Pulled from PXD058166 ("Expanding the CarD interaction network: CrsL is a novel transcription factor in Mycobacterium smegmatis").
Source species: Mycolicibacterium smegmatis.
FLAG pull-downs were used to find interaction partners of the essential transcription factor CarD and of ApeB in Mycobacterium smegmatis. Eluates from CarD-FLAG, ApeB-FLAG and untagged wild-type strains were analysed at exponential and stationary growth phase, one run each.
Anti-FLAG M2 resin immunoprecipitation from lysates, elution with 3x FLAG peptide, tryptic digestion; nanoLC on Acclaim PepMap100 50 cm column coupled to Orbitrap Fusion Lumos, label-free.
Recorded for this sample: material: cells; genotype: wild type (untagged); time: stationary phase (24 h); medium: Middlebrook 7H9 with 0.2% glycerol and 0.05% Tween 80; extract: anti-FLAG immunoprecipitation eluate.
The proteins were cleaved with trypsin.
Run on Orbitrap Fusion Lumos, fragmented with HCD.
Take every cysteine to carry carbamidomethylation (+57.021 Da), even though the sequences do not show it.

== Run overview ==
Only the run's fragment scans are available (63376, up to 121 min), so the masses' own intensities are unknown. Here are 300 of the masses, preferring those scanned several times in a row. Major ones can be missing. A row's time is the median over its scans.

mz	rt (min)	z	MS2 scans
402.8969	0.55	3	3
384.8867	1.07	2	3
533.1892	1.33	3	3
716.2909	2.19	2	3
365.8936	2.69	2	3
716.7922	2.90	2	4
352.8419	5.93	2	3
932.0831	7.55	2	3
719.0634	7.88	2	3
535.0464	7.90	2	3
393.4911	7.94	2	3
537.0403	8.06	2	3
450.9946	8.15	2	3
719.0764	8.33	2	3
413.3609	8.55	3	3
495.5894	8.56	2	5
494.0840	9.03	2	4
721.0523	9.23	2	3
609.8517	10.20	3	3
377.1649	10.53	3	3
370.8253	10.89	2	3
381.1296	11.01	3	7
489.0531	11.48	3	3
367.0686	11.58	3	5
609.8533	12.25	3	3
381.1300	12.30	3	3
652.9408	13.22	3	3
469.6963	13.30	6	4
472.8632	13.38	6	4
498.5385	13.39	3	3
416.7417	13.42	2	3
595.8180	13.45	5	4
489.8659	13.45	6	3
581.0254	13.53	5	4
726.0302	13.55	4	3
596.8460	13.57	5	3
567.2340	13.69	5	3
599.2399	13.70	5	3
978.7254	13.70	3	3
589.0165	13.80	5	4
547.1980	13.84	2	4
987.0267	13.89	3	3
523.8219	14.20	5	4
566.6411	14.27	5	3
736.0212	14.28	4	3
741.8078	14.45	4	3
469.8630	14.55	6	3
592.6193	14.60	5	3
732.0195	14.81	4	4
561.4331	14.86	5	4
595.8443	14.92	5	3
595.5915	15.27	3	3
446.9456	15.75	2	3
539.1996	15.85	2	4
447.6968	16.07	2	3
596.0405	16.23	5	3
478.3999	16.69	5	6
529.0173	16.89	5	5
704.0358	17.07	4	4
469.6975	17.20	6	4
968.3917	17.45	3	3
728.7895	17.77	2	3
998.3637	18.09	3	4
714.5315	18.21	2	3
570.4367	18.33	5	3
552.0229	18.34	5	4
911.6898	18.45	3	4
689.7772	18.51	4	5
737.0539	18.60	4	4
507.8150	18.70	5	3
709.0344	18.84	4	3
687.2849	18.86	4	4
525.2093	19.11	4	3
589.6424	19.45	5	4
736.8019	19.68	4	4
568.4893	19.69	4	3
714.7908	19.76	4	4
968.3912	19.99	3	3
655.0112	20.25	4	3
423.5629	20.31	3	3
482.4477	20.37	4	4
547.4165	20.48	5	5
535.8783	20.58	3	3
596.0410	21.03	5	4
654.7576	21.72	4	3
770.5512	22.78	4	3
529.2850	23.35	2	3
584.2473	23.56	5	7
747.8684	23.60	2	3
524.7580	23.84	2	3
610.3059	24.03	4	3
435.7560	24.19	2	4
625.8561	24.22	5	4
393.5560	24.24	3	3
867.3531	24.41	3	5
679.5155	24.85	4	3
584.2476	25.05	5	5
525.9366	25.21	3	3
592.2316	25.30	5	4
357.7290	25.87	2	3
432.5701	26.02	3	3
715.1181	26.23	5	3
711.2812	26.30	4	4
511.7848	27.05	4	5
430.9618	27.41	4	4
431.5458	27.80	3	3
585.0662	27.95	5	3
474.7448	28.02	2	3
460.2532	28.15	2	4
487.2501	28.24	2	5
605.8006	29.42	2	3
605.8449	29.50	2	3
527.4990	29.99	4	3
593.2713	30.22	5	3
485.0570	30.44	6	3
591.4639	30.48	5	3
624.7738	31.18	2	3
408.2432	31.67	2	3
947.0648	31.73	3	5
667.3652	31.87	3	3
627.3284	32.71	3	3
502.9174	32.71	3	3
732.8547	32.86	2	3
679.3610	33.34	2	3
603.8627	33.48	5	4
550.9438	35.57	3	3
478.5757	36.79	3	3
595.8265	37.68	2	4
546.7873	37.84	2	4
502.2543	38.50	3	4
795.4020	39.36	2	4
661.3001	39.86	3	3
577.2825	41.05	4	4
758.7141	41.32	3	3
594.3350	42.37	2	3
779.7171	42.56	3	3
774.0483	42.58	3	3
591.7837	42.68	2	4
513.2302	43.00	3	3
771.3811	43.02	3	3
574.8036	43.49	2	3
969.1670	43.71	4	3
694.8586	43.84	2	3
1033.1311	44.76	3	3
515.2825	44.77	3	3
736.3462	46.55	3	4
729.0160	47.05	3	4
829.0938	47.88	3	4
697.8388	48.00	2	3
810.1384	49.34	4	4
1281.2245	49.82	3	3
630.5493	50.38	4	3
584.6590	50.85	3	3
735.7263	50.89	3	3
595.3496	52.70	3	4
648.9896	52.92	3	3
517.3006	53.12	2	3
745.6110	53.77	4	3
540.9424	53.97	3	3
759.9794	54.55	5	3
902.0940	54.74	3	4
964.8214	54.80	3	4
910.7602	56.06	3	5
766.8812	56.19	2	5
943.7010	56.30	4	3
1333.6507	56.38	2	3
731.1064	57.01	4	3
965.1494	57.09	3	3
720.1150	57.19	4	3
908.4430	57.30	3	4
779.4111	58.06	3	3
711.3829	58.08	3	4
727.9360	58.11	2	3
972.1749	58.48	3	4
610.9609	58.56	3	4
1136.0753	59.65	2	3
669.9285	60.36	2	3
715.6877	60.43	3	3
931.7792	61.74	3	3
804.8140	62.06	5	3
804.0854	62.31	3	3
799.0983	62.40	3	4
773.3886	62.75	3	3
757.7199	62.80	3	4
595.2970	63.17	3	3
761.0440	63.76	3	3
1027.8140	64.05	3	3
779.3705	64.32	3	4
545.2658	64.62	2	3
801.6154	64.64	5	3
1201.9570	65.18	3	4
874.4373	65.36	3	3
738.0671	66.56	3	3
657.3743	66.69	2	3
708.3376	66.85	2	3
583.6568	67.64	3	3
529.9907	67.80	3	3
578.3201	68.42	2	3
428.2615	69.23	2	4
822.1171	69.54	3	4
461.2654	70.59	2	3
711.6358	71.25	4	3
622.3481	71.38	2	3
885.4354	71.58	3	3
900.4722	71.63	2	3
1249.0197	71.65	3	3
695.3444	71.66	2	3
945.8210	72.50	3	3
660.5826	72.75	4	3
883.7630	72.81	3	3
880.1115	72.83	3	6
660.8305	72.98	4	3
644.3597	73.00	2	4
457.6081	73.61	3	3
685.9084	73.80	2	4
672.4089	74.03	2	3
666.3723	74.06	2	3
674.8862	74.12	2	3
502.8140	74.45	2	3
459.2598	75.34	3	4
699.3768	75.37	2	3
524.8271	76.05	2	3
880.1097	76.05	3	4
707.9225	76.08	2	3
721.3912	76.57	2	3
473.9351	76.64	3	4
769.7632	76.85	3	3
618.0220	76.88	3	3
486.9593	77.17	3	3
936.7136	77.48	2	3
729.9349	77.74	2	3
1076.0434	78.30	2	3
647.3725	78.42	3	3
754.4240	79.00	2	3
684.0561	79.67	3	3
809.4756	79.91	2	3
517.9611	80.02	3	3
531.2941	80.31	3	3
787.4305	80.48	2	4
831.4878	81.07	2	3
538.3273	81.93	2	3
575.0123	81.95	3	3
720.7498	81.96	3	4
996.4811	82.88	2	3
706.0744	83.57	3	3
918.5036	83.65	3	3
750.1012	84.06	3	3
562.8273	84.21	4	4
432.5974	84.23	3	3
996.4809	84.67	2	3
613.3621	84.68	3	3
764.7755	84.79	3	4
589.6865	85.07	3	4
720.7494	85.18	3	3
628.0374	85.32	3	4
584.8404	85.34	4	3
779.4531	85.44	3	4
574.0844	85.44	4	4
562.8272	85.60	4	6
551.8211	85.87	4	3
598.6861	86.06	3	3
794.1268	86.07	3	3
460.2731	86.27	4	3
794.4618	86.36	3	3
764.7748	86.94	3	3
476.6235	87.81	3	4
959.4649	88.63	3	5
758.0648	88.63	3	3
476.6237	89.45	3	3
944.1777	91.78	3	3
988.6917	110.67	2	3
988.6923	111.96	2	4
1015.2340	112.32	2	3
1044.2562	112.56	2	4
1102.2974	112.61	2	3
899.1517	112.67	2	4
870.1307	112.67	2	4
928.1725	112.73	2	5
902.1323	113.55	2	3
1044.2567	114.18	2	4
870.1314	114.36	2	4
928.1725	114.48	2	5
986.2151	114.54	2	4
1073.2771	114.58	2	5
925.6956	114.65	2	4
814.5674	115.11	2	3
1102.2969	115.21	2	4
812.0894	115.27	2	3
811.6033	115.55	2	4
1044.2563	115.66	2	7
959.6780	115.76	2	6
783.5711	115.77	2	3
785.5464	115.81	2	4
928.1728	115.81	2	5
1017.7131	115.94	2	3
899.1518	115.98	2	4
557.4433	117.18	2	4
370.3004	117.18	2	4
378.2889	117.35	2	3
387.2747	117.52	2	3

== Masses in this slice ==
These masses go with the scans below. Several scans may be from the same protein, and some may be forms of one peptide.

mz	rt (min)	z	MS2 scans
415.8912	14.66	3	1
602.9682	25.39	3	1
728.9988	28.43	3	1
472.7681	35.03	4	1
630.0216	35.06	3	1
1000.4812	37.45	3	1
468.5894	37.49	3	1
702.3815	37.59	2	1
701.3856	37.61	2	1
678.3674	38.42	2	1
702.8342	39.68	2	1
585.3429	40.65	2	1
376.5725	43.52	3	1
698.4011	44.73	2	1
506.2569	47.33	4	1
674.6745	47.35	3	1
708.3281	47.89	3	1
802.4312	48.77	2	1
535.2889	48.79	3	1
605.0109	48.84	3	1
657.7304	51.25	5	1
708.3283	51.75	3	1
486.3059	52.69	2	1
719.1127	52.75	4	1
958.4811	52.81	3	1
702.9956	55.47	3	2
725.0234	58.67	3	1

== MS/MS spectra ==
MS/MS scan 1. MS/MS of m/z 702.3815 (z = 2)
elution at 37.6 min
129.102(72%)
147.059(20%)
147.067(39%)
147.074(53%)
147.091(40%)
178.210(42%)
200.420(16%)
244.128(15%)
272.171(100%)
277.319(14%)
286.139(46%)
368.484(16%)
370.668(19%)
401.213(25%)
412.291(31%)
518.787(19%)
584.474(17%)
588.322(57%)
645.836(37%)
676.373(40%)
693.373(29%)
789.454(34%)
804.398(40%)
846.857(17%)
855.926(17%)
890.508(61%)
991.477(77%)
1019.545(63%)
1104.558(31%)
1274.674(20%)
Sequence: IDGVETIFKEPR
Est. probability: 99%
Ions assigned:
* 272.171 = y2
* 401.213 = y3
* 676.373 = y5
* 789.454 = y6
* 890.508 = y7
* 1019.545 = y8
* 588.322 = y10(2+)
* 645.836 = y11(2+)
* 286.139 = b3
* 693.373 = precursor-H2O(2+)

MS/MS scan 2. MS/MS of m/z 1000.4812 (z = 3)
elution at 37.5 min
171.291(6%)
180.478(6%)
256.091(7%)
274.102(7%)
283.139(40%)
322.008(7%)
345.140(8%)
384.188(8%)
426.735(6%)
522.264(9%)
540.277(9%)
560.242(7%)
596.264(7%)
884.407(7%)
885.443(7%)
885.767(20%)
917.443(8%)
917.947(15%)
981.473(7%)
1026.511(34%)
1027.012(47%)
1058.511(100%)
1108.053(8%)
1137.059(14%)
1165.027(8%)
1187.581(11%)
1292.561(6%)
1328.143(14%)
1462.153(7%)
Sequence: GTDAPGQTGVPGQPTDAELAEM[Oxidation]SREELVK
Est. probability: 60%
Ions assigned:
* 917.443 = y16(2+)
* 1058.511 = y19(2+)
* 1108.053 = y20(2+)
* 1328.143 = y25(2+)
* 981.473 = y28(3+)
* 274.102 = b3
* 345.140 = b4
* 884.407 = b10
* 885.443 = y16-CH4SO(2+)
* 1026.511 = y19-CH4SO(2+)
* 256.091 = b3-H2O
* 283.139 = internal PGQ
* 384.188 = internal PGQT
* 540.277 = internal PGQTGV
* 596.264 = internal PGQPTD
* 917.947 = y16(2+) M+1
* 1027.012 = y19-CH4SO(2+) M+1

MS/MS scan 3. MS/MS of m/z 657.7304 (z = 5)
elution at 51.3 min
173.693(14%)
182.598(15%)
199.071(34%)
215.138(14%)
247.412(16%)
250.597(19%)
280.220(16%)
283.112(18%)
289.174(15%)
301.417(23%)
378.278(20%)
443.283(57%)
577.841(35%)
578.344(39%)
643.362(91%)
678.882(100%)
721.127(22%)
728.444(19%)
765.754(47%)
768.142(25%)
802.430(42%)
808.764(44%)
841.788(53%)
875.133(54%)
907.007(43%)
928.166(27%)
Sequence: ESDGDGTTVESEHKLTEIAMGVRNPVMLIR
Est. probability: 60%
Ions assigned:
* 728.444 = y6
* 577.841 = y10(2+)
* 643.362 = y11(2+)
* 678.882 = y12(2+)
* 907.007 = y16(2+)
* 875.133 = y23(3+)
* 199.071 = b2-H2O
* 215.138 = internal LT
* 578.344 = y10(2+) M+1

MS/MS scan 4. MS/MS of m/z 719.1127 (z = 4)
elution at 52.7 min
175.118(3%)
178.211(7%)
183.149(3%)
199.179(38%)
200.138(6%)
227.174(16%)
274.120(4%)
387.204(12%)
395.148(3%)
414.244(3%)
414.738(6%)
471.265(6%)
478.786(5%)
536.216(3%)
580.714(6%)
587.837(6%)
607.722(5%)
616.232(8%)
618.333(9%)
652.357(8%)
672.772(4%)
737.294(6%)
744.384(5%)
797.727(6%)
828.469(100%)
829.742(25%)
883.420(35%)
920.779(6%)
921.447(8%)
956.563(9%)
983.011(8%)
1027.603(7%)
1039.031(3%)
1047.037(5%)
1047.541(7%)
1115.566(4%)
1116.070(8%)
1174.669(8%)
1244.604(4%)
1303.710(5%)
Sequence: ILCPCHQSQFDALEFAKPIFGPAAR
Est. probability: 99%
Ions assigned:
* 175.118 = y1
* 414.244 = y4
* 471.265 = y5
* 618.333 = y6
* 828.469 = y8
* 414.738 = y8(2+)
* 956.563 = y9
* 478.786 = y9(2+)
* 1027.603 = y10
* 1174.669 = y11
* 587.837 = y11(2+)
* 1303.710 = y12
* 652.357 = y12(2+)
* 983.011 = y18(2+)
* 1047.037 = y19(2+)
* 1115.566 = y20(2+)
* 829.742 = y22(3+)
* 920.779 = y24(3+)
* 227.174 = b2
* 387.204 = b3
* 199.179 = a2
* 200.138 = internal AK
* 274.120 = internal LC
* 395.148 = internal PCH
* 1047.541 = y19(2+) M+1
* 1116.070 = y20(2+) M+1

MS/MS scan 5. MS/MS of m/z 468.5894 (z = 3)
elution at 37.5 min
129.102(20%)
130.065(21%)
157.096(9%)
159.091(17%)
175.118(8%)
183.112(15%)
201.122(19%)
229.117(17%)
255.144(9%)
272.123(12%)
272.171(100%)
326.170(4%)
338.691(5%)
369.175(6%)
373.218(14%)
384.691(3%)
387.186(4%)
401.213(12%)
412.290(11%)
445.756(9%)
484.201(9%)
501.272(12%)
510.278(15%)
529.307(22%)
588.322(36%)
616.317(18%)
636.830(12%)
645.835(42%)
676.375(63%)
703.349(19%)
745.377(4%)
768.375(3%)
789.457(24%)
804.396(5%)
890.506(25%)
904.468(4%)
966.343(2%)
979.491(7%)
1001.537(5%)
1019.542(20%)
The same neutral mass as scan 1, at another charge and at about the same time. Shared peaks include scan 1's y2, y3, y5, y6, y7, y8, y10(2+) and y11(2+).
Sequence: IDGVETIFKEPR
Est. probability: 99%
Ions assigned:
* 175.118 = y1
* 272.171 = y2
* 401.213 = y3
* 529.307 = y4
* 676.375 = y5
* 338.691 = y5(2+)
* 789.457 = y6
* 890.506 = y7
* 445.756 = y7(2+)
* 1019.542 = y8
* 510.278 = y8(2+)
* 588.322 = y10(2+)
* 645.835 = y11(2+)
* 229.117 = b2
* 255.144 = y2-NH3
* 1001.537 = y8-H2O
* 501.272 = y8-H2O(2+)
* 636.830 = y11-H2O(2+)
* 201.122 = a2
* 129.102 = internal GV-CO
* 157.096 = internal GV
* 272.123 = internal DGV
* 387.186 = internal GVET
Probably co-isolated: KAVLWTSGWTPR, 3+, precursor 467.93. Ions: y3 373.218, b4 412.290, y5 616.317, y6 703.349, y7 804.396

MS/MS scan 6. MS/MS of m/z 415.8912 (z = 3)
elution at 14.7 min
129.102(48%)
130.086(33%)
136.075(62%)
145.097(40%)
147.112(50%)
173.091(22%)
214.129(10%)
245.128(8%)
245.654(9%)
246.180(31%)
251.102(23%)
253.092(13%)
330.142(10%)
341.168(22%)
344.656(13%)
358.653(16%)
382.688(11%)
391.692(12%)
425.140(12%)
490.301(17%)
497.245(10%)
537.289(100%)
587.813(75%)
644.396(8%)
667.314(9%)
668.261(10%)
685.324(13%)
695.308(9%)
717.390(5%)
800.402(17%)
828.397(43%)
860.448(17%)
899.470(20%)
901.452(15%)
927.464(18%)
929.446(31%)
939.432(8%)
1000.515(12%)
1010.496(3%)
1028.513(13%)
Sequence: ATGRPGESPFVK
Est. probability: 99%
Ions assigned:
* 147.112 = y1
* 246.180 = y2
* 490.301 = y4
* 245.654 = y4(2+)
* 860.448 = y8
* 537.289 = y10(2+)
* 587.813 = y11(2+)
* 173.091 = b2
* 129.102 = y1-H2O
* 130.086 = y1-NH3
* 145.097 = a2
* 214.129 = internal GR
* 245.128 = internal PF

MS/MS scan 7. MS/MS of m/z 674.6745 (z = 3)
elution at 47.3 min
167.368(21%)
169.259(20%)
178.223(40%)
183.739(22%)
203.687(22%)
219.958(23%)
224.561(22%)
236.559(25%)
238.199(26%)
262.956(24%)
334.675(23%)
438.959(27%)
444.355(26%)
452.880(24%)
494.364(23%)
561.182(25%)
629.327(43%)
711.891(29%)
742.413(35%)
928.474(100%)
Sequence: RKGQESFNFGELFAYTK
Est. probability: 60%
Ions assigned:
* 629.327 = y5
* 742.413 = y6
* 928.474 = y8
* 334.675 = b6-H2O(2+)

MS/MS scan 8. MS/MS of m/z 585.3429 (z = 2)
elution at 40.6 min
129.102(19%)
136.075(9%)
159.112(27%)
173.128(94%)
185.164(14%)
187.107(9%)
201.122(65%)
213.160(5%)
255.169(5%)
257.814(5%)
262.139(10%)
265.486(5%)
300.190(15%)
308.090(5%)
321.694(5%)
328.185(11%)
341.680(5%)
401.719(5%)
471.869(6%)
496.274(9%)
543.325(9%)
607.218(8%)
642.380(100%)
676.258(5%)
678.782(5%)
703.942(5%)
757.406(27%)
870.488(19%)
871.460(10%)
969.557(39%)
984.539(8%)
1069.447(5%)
Sequence: TVVLDPGVELK
Est. probability: 90%
Ions assigned:
* 642.380 = y6
* 321.694 = y6(2+)
* 757.406 = y7
* 870.488 = y8
* 969.557 = y9
* 201.122 = b2
* 300.190 = b3
* 129.102 = y1-H2O
* 173.128 = a2
* 185.164 = internal VL-CO
* 213.160 = internal VL
* 328.185 = internal VLD
* 496.274 = internal PGVEL

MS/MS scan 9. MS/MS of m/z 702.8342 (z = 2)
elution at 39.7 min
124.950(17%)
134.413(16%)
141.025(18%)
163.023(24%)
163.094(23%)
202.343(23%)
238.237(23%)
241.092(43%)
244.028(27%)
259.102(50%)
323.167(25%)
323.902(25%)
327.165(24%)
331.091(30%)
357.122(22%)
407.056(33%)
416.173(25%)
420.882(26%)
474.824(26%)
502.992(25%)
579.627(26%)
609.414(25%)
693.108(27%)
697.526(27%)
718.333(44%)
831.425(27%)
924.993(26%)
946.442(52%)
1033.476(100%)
Sequence: GNSLSDLDELGER
Est. probability: 90%
Ions assigned:
* 718.333 = y6
* 946.442 = y8
* 1033.476 = y9
* 259.102 = b3
* 241.092 = b3-H2O

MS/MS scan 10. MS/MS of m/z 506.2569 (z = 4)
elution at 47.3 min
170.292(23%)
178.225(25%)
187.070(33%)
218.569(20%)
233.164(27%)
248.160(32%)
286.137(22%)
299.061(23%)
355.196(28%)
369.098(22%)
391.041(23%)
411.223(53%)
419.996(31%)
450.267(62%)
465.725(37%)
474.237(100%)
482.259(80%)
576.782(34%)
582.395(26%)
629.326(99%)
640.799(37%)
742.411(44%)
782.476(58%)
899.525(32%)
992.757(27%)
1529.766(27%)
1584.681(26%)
Sequence: RKGQESFNFGELFAYTK
Est. probability: 90%
Ions assigned:
* 248.160 = y2
* 411.223 = y3
* 482.259 = y4
* 629.326 = y5
* 742.411 = y6
* 474.237 = b8(2+)
* 640.799 = b11(2+)
* 465.725 = b8-NH3(2+)
* 187.070 = internal GE

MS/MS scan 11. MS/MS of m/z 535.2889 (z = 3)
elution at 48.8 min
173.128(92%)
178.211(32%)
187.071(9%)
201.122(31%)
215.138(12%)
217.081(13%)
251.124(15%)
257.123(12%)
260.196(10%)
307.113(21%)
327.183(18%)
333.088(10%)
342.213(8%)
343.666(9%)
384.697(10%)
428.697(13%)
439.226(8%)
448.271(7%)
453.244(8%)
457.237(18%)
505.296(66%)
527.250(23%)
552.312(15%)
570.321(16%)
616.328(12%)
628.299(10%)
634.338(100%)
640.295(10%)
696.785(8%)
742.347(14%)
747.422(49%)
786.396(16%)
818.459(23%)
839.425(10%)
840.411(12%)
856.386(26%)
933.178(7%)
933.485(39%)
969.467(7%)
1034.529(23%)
Sequence: TVAANLTDALEGSTLK
Est. probability: 99%
Ions assigned:
* 260.196 = y2
* 448.271 = y4
* 505.296 = y5
* 634.338 = y6
* 747.422 = y7
* 818.459 = y8
* 933.485 = y9
* 1034.529 = y10
* 201.122 = b2
* 457.237 = b5
* 570.321 = b6
* 786.396 = b8
* 616.328 = y6-H2O
* 439.226 = b5-H2O
* 552.312 = b6-H2O
* 839.425 = b9-H2O
* 840.411 = b9-NH3
* 173.128 = a2
* 187.071 = internal DA
* 215.138 = internal LT
* 217.081 = internal TD
* 257.123 = internal AAN

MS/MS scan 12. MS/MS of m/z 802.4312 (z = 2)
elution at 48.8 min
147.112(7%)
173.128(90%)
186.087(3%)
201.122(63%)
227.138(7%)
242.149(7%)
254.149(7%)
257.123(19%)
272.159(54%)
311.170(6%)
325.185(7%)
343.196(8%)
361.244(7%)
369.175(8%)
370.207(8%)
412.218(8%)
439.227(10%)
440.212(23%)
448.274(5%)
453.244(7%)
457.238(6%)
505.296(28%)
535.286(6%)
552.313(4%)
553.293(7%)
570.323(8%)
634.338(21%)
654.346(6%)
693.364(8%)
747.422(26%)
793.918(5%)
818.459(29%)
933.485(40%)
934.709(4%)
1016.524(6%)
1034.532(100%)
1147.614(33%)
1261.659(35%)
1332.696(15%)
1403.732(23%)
Same neutral mass as scan 11, at another charge and at about the same time. Shared peaks include that scan's b6, y4, y5, y6, y7, y8, y9 and y10.
Sequence: TVAANLTDALEGSTLK
Est. probability: 99%
Ions assigned:
* 147.112 = y1
* 361.244 = y3
* 448.274 = y4
* 505.296 = y5
* 634.338 = y6
* 747.422 = y7
* 818.459 = y8
* 933.485 = y9
* 1034.532 = y10
* 1147.614 = y11
* 1261.659 = y12
* 1332.696 = y13
* 1403.732 = y14
* 201.122 = b2
* 272.159 = b3
* 343.196 = b4
* 457.238 = b5
* 570.323 = b6
* 1016.524 = y10-H2O
* 693.364 = y14-H2O(2+)
* 254.149 = b3-H2O
* 325.185 = b4-H2O
* 439.227 = b5-H2O
* 440.212 = b5-NH3
* 552.313 = b6-H2O
* 553.293 = b6-NH3
* 654.346 = b7-NH3
* 173.128 = a2
* 793.918 = precursor-NH3(2+)
* 186.087 = internal AN
* 242.149 = internal VAA
* 257.123 = internal AAN
* 370.207 = internal AANL

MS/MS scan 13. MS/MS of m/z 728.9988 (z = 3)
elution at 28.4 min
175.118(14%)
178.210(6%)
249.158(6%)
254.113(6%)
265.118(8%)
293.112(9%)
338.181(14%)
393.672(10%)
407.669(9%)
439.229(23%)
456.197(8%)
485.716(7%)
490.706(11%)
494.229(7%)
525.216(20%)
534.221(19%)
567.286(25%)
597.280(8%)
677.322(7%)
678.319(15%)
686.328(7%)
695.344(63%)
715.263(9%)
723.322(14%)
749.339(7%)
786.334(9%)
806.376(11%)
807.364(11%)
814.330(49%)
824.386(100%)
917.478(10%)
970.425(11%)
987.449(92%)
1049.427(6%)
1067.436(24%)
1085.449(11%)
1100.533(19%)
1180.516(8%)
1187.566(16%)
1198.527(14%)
Sequence: VCSHLGCPSSLYEQQTYR
Est. probability: 99%
Ions assigned:
* 175.118 = y1
* 338.181 = y2
* 439.229 = y3
* 567.286 = y4
* 695.344 = y5
* 824.386 = y6
* 987.449 = y7
* 494.229 = y7(2+)
* 1100.533 = y8
* 1187.566 = y9
* 686.328 = y11(2+)
* 597.280 = b5
* 814.330 = b7
* 407.669 = b7(2+)
* 456.197 = b8(2+)
* 1085.449 = b10
* 1198.527 = b11
* 678.319 = y5-NH3
* 806.376 = y6-H2O
* 807.364 = y6-NH3
* 970.425 = y7-NH3
* 485.716 = y7-NH3(2+)
* 677.322 = y11-H2O(2+)
* 786.334 = y13-NH3(2+)
* 490.706 = b9-H2O(2+)
* 1067.436 = b10-H2O
* 534.221 = b10-H2O(2+)
* 1180.516 = b11-H2O
* 723.322 = precursor-NH3(3+)
* 265.118 = internal TY
* 293.112 = internal YE

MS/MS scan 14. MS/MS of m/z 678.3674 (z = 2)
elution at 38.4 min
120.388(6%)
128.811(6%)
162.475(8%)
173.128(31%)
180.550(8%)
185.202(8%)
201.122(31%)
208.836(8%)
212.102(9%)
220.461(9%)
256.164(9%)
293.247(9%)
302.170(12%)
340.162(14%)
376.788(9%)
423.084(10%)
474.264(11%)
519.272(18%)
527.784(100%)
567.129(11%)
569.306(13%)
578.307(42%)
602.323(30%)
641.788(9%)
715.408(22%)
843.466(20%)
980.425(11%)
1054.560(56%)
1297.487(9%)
Sequence: TVLNGTPAGALADR
Est. probability: 40%
Ions assigned:
* 474.264 = y4
* 602.323 = y6
* 578.307 = y12(2+)
* 201.122 = b2
* 569.306 = y12-H2O(2+)
* 173.128 = a2
* 256.164 = internal ALA

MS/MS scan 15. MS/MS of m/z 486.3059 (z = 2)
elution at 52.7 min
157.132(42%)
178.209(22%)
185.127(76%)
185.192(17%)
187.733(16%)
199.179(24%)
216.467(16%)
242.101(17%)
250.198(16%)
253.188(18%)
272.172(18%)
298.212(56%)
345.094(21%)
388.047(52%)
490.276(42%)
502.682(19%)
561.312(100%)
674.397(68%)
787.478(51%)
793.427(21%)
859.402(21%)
Sequence: LALLAAFPR
Est. probability: 99%
Ions assigned:
* 272.172 = y2
* 490.276 = y4
* 561.312 = y5
* 674.397 = y6
* 787.478 = y7
* 185.127 = b2
* 298.212 = b3
* 157.132 = a2

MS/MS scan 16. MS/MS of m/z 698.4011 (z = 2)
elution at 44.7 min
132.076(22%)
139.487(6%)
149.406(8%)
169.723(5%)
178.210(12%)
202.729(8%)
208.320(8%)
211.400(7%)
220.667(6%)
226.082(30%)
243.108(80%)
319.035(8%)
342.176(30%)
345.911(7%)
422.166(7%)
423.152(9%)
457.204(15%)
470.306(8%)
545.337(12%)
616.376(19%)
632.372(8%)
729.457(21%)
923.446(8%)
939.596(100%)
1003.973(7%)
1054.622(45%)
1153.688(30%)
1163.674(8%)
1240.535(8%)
Sequence: NQVDPIIAGTLVR
Est. probability: 99%
Ions assigned:
* 545.337 = y5
* 616.376 = y6
* 729.457 = y7
* 939.596 = y9
* 470.306 = y9(2+)
* 1054.622 = y10
* 1153.688 = y11
* 243.108 = b2
* 342.176 = b3
* 457.204 = b4
* 632.372 = y12-H2O(2+)
* 226.082 = b2-NH3

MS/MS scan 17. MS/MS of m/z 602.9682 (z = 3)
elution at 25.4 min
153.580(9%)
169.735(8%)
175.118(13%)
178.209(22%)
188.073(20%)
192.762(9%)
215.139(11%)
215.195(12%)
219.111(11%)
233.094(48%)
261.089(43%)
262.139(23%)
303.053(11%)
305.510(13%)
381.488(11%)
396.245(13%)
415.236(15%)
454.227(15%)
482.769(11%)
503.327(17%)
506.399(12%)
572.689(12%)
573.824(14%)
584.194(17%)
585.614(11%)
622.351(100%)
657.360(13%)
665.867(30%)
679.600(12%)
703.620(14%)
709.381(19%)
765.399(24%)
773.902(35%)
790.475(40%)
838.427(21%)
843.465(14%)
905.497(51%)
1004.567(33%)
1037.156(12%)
Sequence: MEESSPAAVDSSLTVKR
Est. probability: 99%
Ions assigned:
* 175.118 = y1
* 503.327 = y4
* 790.475 = y7
* 905.497 = y8
* 1004.567 = y9
* 573.824 = y11(2+)
* 622.351 = y12(2+)
* 665.867 = y13(2+)
* 709.381 = y14(2+)
* 773.902 = y15(2+)
* 838.427 = y16(2+)
* 261.089 = b2
* 233.094 = a2
* 215.139 = internal LT
* 454.227 = internal PAAVD

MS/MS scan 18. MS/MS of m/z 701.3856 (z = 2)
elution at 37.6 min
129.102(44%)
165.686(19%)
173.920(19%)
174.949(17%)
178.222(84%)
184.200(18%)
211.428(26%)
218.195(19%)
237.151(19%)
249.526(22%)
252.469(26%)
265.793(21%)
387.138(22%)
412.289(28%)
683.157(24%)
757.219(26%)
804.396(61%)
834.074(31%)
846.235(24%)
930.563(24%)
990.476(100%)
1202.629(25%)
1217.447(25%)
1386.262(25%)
Sequence: KAVLWTSGWTPR
Est. probability: 90%
Ions assigned:
* 804.396 = y7
* 990.476 = y8
* 1202.629 = y10
* 412.289 = b4

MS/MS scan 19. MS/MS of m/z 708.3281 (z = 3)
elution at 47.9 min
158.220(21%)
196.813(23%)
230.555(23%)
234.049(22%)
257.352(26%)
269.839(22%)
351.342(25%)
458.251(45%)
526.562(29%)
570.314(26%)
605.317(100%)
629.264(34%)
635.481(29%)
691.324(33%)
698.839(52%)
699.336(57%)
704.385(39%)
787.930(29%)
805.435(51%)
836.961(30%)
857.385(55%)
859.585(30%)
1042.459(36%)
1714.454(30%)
Sequence: MRPEDIDAGGM[Oxidation]ETVFPWR
Est. probability: 90%
Ions assigned:
* 458.251 = y3
* 605.317 = y4
* 704.385 = y5
* 805.435 = y6
* 691.324 = y12(2+)
* 629.264 = b5
* 857.385 = b7
* 1042.459 = b10

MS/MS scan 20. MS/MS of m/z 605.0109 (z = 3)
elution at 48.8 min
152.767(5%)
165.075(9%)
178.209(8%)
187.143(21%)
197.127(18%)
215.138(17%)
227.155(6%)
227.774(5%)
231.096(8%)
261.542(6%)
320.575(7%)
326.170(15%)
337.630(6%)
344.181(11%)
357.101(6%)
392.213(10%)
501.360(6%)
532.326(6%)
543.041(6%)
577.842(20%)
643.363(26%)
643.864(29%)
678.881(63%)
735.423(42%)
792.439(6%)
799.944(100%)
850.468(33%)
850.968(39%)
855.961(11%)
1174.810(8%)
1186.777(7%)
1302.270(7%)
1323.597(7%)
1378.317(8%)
Sequence: LTEIAMGVRNPVMLIR
Est. probability: 90%
Ions assigned:
* 532.326 = y4
* 577.842 = y10(2+)
* 643.363 = y11(2+)
* 678.881 = y12(2+)
* 735.423 = y13(2+)
* 799.944 = y14(2+)
* 850.468 = y15(2+)
* 215.138 = b2
* 344.181 = b3
* 197.127 = b2-H2O
* 326.170 = b3-H2O
* 187.143 = a2
* 231.096 = internal TE
* 643.864 = y11(2+) M+1
* 850.968 = y15(2+) M+1

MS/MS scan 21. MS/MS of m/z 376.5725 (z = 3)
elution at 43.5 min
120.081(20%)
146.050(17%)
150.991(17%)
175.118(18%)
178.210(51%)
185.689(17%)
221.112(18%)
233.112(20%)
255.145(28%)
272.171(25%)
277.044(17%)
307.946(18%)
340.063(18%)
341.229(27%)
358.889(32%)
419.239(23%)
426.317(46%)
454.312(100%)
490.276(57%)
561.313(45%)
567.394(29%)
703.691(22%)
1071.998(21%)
Compared with scan 15, this peptide measures about 156.10 Da heavier. Shared peaks include that scan's y2, y4 and y5. Shifted by that mass: that scan's b2 to 341.229 (b3 here), b3 to 454.312 (b4 here).
Sequence: RLALLAAFPR
Est. probability: 99%
Ions assigned:
* 175.118 = y1
* 272.171 = y2
* 419.239 = y3
* 490.276 = y4
* 561.313 = y5
* 341.229 = b3
* 454.312 = b4
* 567.394 = b5
* 255.145 = y2-NH3
* 426.317 = a4
* 120.081 = immonium F

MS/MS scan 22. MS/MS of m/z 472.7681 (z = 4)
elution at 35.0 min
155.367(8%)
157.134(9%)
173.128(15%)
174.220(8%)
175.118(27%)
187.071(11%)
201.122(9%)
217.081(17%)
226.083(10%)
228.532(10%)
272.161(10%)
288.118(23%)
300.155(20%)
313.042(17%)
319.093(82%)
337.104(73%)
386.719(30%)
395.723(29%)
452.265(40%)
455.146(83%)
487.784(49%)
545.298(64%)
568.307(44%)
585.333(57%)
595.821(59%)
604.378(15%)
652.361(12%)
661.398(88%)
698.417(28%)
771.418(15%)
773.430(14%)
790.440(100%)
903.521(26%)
Sequence: KTVAANLTDALEGSTLKR
Est. probability: 99%
Ions assigned:
* 175.118 = y1
* 604.378 = y5
* 661.398 = y6
* 790.440 = y7
* 395.723 = y7(2+)
* 903.521 = y8
* 452.265 = y8(2+)
* 487.784 = y9(2+)
* 545.298 = y10(2+)
* 595.821 = y11(2+)
* 652.361 = y12(2+)
* 585.333 = b6
* 698.417 = b7
* 386.719 = y7-H2O(2+)
* 771.418 = y15-H2O(2+)
* 568.307 = b6-NH3
* 173.128 = internal TV-CO
* 187.071 = internal DA
* 201.122 = internal TV
* 217.081 = internal TD
* 272.161 = internal TVA
* 288.118 = internal TDA
* 300.155 = internal DAL

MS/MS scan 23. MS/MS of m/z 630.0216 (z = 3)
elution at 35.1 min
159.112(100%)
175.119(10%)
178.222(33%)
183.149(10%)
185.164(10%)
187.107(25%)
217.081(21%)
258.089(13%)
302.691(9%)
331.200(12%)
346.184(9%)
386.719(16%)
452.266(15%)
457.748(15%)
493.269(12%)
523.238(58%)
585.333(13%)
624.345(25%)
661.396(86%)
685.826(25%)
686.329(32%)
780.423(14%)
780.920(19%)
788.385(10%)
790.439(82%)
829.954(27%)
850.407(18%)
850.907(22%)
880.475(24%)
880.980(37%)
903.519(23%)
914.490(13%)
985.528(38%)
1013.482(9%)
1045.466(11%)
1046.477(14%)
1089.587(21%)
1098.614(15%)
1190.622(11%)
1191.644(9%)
Same neutral mass as scan 22, in a different charge state and at about the same time. Recurring here: that scan's b6, y1, y6, y7, y8 and y8(2+).
Sequence: KTVAANLTDALEGSTLKR
Est. probability: 99%
Ions assigned:
* 175.119 = y1
* 302.691 = y5(2+)
* 661.396 = y6
* 331.200 = y6(2+)
* 790.439 = y7
* 903.519 = y8
* 452.266 = y8(2+)
* 1089.587 = y10
* 1190.622 = y11
* 780.423 = y15(2+)
* 829.954 = y16(2+)
* 880.475 = y17(2+)
* 585.333 = b6
* 914.490 = b9
* 457.748 = b9(2+)
* 985.528 = b10
* 493.269 = b10(2+)
* 1098.614 = b11
* 386.719 = y7-H2O(2+)
* 624.345 = precursor-NH3(3+)
* 217.081 = internal TD
* 780.920 = y15(2+) M+1
* 880.980 = y17(2+) M+1

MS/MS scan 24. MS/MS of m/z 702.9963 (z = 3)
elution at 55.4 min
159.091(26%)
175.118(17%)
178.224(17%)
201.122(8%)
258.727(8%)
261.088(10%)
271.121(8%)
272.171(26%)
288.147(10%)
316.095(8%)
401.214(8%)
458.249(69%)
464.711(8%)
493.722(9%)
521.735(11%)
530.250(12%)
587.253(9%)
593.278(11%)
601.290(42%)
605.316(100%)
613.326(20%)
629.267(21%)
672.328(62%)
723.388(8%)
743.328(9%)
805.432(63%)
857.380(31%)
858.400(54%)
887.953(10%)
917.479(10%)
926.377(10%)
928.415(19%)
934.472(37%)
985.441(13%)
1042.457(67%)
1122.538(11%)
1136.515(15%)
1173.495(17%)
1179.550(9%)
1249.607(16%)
Compared with scan 19, this peptide measures about 16.00 Da lighter. The peaks in common include scan 19's b5, b7, b10, y3, y4 and y6.
Sequence: MRPEDIDAGGMETVFPWR
Est. probability: 99%
Ions assigned:
* 175.118 = y1
* 458.249 = y3
* 605.316 = y4
* 805.432 = y6
* 934.472 = y7
* 1122.538 = y9
* 1179.550 = y10
* 288.147 = b2
* 629.267 = b5
* 857.380 = b7
* 928.415 = b8
* 464.711 = b8(2+)
* 985.441 = b9
* 1042.457 = b10
* 521.735 = b10(2+)
* 1173.495 = b11
* 587.253 = b11(2+)
* 271.121 = b2-NH3
* 201.122 = internal TV
* 261.088 = internal ME
* 159.091 = immonium W
Probably co-isolated: MSDPWTHAPILWAAEEPR, 3+, precursor 703.01. Ions: y2 272.171, y3 401.214, y5 601.290, y6 672.328, y7 858.400, b8 926.377, b10 1136.515

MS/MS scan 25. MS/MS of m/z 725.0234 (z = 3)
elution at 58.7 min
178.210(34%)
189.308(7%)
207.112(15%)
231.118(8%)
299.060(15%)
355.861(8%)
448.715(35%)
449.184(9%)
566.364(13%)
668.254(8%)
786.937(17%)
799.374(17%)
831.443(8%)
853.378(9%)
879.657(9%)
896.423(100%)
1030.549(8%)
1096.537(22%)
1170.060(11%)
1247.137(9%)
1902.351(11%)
Sequence: AYTEIANNSITVPSFFENR
Est. probability: 60%
Ions assigned:
* 799.374 = y6
* 896.423 = y7
* 448.715 = y7(2+)
* 1096.537 = y9
* 207.112 = a2

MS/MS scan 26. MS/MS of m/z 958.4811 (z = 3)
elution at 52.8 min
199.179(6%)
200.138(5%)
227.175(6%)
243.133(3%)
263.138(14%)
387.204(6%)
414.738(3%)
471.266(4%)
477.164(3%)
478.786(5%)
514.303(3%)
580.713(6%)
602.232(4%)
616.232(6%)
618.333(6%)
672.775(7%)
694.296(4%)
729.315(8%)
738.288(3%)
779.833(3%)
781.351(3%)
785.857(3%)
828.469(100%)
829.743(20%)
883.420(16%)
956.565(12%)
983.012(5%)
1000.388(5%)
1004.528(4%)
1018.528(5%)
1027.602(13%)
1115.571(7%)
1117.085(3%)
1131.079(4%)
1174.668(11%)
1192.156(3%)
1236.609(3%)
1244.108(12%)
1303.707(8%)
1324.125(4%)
The same neutral mass as scan 4, in a different charge state and at about the same time. The peaks in common include scan 4's y9, y9(2+), y10, y11, y12, y18(2+), y20(2+) and y22(3+).
Sequence: ILCPCHQSQFDALEFAKPIFGPAAR
Est. probability: 99%
Ions assigned:
* 471.266 = y5
* 618.333 = y6
* 828.469 = y8
* 414.738 = y8(2+)
* 956.565 = y9
* 478.786 = y9(2+)
* 1027.602 = y10
* 514.303 = y10(2+)
* 1174.668 = y11
* 1303.707 = y12
* 983.012 = y18(2+)
* 1115.571 = y20(2+)
* 1244.108 = y22(2+)
* 829.743 = y22(3+)
* 1324.125 = y23(2+)
* 227.175 = b2
* 387.204 = b3
* 781.351 = b6
* 729.315 = b12(2+)
* 785.857 = b13(2+)
* 199.179 = a2
* 200.138 = internal AK
* 243.133 = internal LE

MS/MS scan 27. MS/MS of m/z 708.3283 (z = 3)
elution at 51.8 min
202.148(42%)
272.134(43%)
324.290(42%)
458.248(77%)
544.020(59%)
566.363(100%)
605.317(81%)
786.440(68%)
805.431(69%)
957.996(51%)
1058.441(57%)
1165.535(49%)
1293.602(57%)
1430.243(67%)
Sequence: M[Oxidation]RPEDIDAGGMETVFPWR
Est. probability: 40%
Lower-ranked matches: MRPEDIDAGGM[Oxidation]ETVFPWR, 20%
Too few site-determining ions to place the modification firmly.
Ions assigned, assuming the first:
* 458.248 = y3
* 605.317 = y4
* 805.431 = y6
* 1058.441 = b10

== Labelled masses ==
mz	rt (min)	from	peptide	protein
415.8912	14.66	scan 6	ATGRPGESPFVK	qcrA
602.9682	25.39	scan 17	MEESSPAAVDSSLTVKR	Polyketide cyclase / dehydrase and lipid transport (I7GE23)
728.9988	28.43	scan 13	VCSHLGCPSSLYEQQTYR	qcrA
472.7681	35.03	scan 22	KTVAANLTDALEGSTLKR	qcrA
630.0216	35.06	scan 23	KTVAANLTDALEGSTLKR	qcrA
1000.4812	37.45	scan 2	GTDAPGQTGVPGQPTDAELAEM[Oxidation]SREELVK (uncertain)	qcrA, if the peptide is right
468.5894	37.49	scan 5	IDGVETIFKEPR	qcrA
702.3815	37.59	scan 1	IDGVETIFKEPR	qcrA
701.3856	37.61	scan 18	KAVLWTSGWTPR	qcrA
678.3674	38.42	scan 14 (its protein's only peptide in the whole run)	TVLNGTPAGALADR (only a guess)	nadA, if the peptide is right (rests on one peptide)
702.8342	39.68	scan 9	GNSLSDLDELGER	Transmembrane phospholipid biosynthesis bifunctional enzyme plsC: L-3-phosphoserine phosphatase + 1-acyl-sn-glycerol-3-phosphate acyltransferase (I7GDY7)
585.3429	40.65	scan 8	TVVLDPGVELK	MmpS3 protein (A0QTR1)
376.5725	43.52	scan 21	RLALLAAFPR	Polyketide cyclase / dehydrase and lipid transport (I7GE23)
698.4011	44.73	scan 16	NQVDPIIAGTLVR	Transmembrane phospholipid biosynthesis bifunctional enzyme plsC: L-3-phosphoserine phosphatase + 1-acyl-sn-glycerol-3-phosphate acyltransferase (I7GDY7)
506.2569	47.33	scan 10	RKGQESFNFGELFAYTK	qcrA
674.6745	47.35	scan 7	RKGQESFNFGELFAYTK (uncertain)	qcrA, if the peptide is right
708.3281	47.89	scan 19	MRPEDIDAGGM[Oxidation]ETVFPWR	qcrA
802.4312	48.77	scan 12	TVAANLTDALEGSTLK	qcrA
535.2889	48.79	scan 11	TVAANLTDALEGSTLK	qcrA
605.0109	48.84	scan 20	LTEIAMGVRNPVMLIR	qcrA
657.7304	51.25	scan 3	ESDGDGTTVESEHKLTEIAMGVRNPVMLIR (uncertain)	qcrA, if the peptide is right
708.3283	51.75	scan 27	M[Oxidation]RPEDIDAGGMETVFPWR (only a guess)	qcrA, if the peptide is right
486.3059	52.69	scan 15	LALLAAFPR	Polyketide cyclase / dehydrase and lipid transport (I7GE23)
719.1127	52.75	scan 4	ILCPCHQSQFDALEFAKPIFGPAAR	qcrA
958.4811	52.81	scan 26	ILCPCHQSQFDALEFAKPIFGPAAR	qcrA
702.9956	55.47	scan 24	MRPEDIDAGGMETVFPWR	qcrA
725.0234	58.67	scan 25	AYTEIANNSITVPSFFENR (uncertain)	putP, if the peptide is right

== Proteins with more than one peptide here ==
- Scans 1, 4, 5, 6, 10, 11, 12, 13, 18, 19, 20, 22, 23, 24 and 26: 10 peptides of Cytochrome bc1 complex Rieske iron-sulfur subunit (qcrA, I7GD61). These scans cover residues 62-73, 175-192, 235-246, 257-286, 301-316 and 328-387 of its 421 residues. Scans 2, 3, 7 and 27 may belong here too.
- Scans 9 and 16: 2 peptides of Transmembrane phospholipid biosynthesis bifunctional enzyme plsC: L-3-phosphoserine phosphatase + 1-acyl-sn-glycerol-3-phosphate acyltransferase (MSMEI_4587, I7GDY7). These scans cover residues 93-105 and 326-338 of its 518 residues.
- Scans 15, 17 and 21: 3 peptides of Polyketide cyclase / dehydrase and lipid transport (MSMEI_5253, I7GE23). These scans cover residues 1-17 and 131-140 of its 159 residues.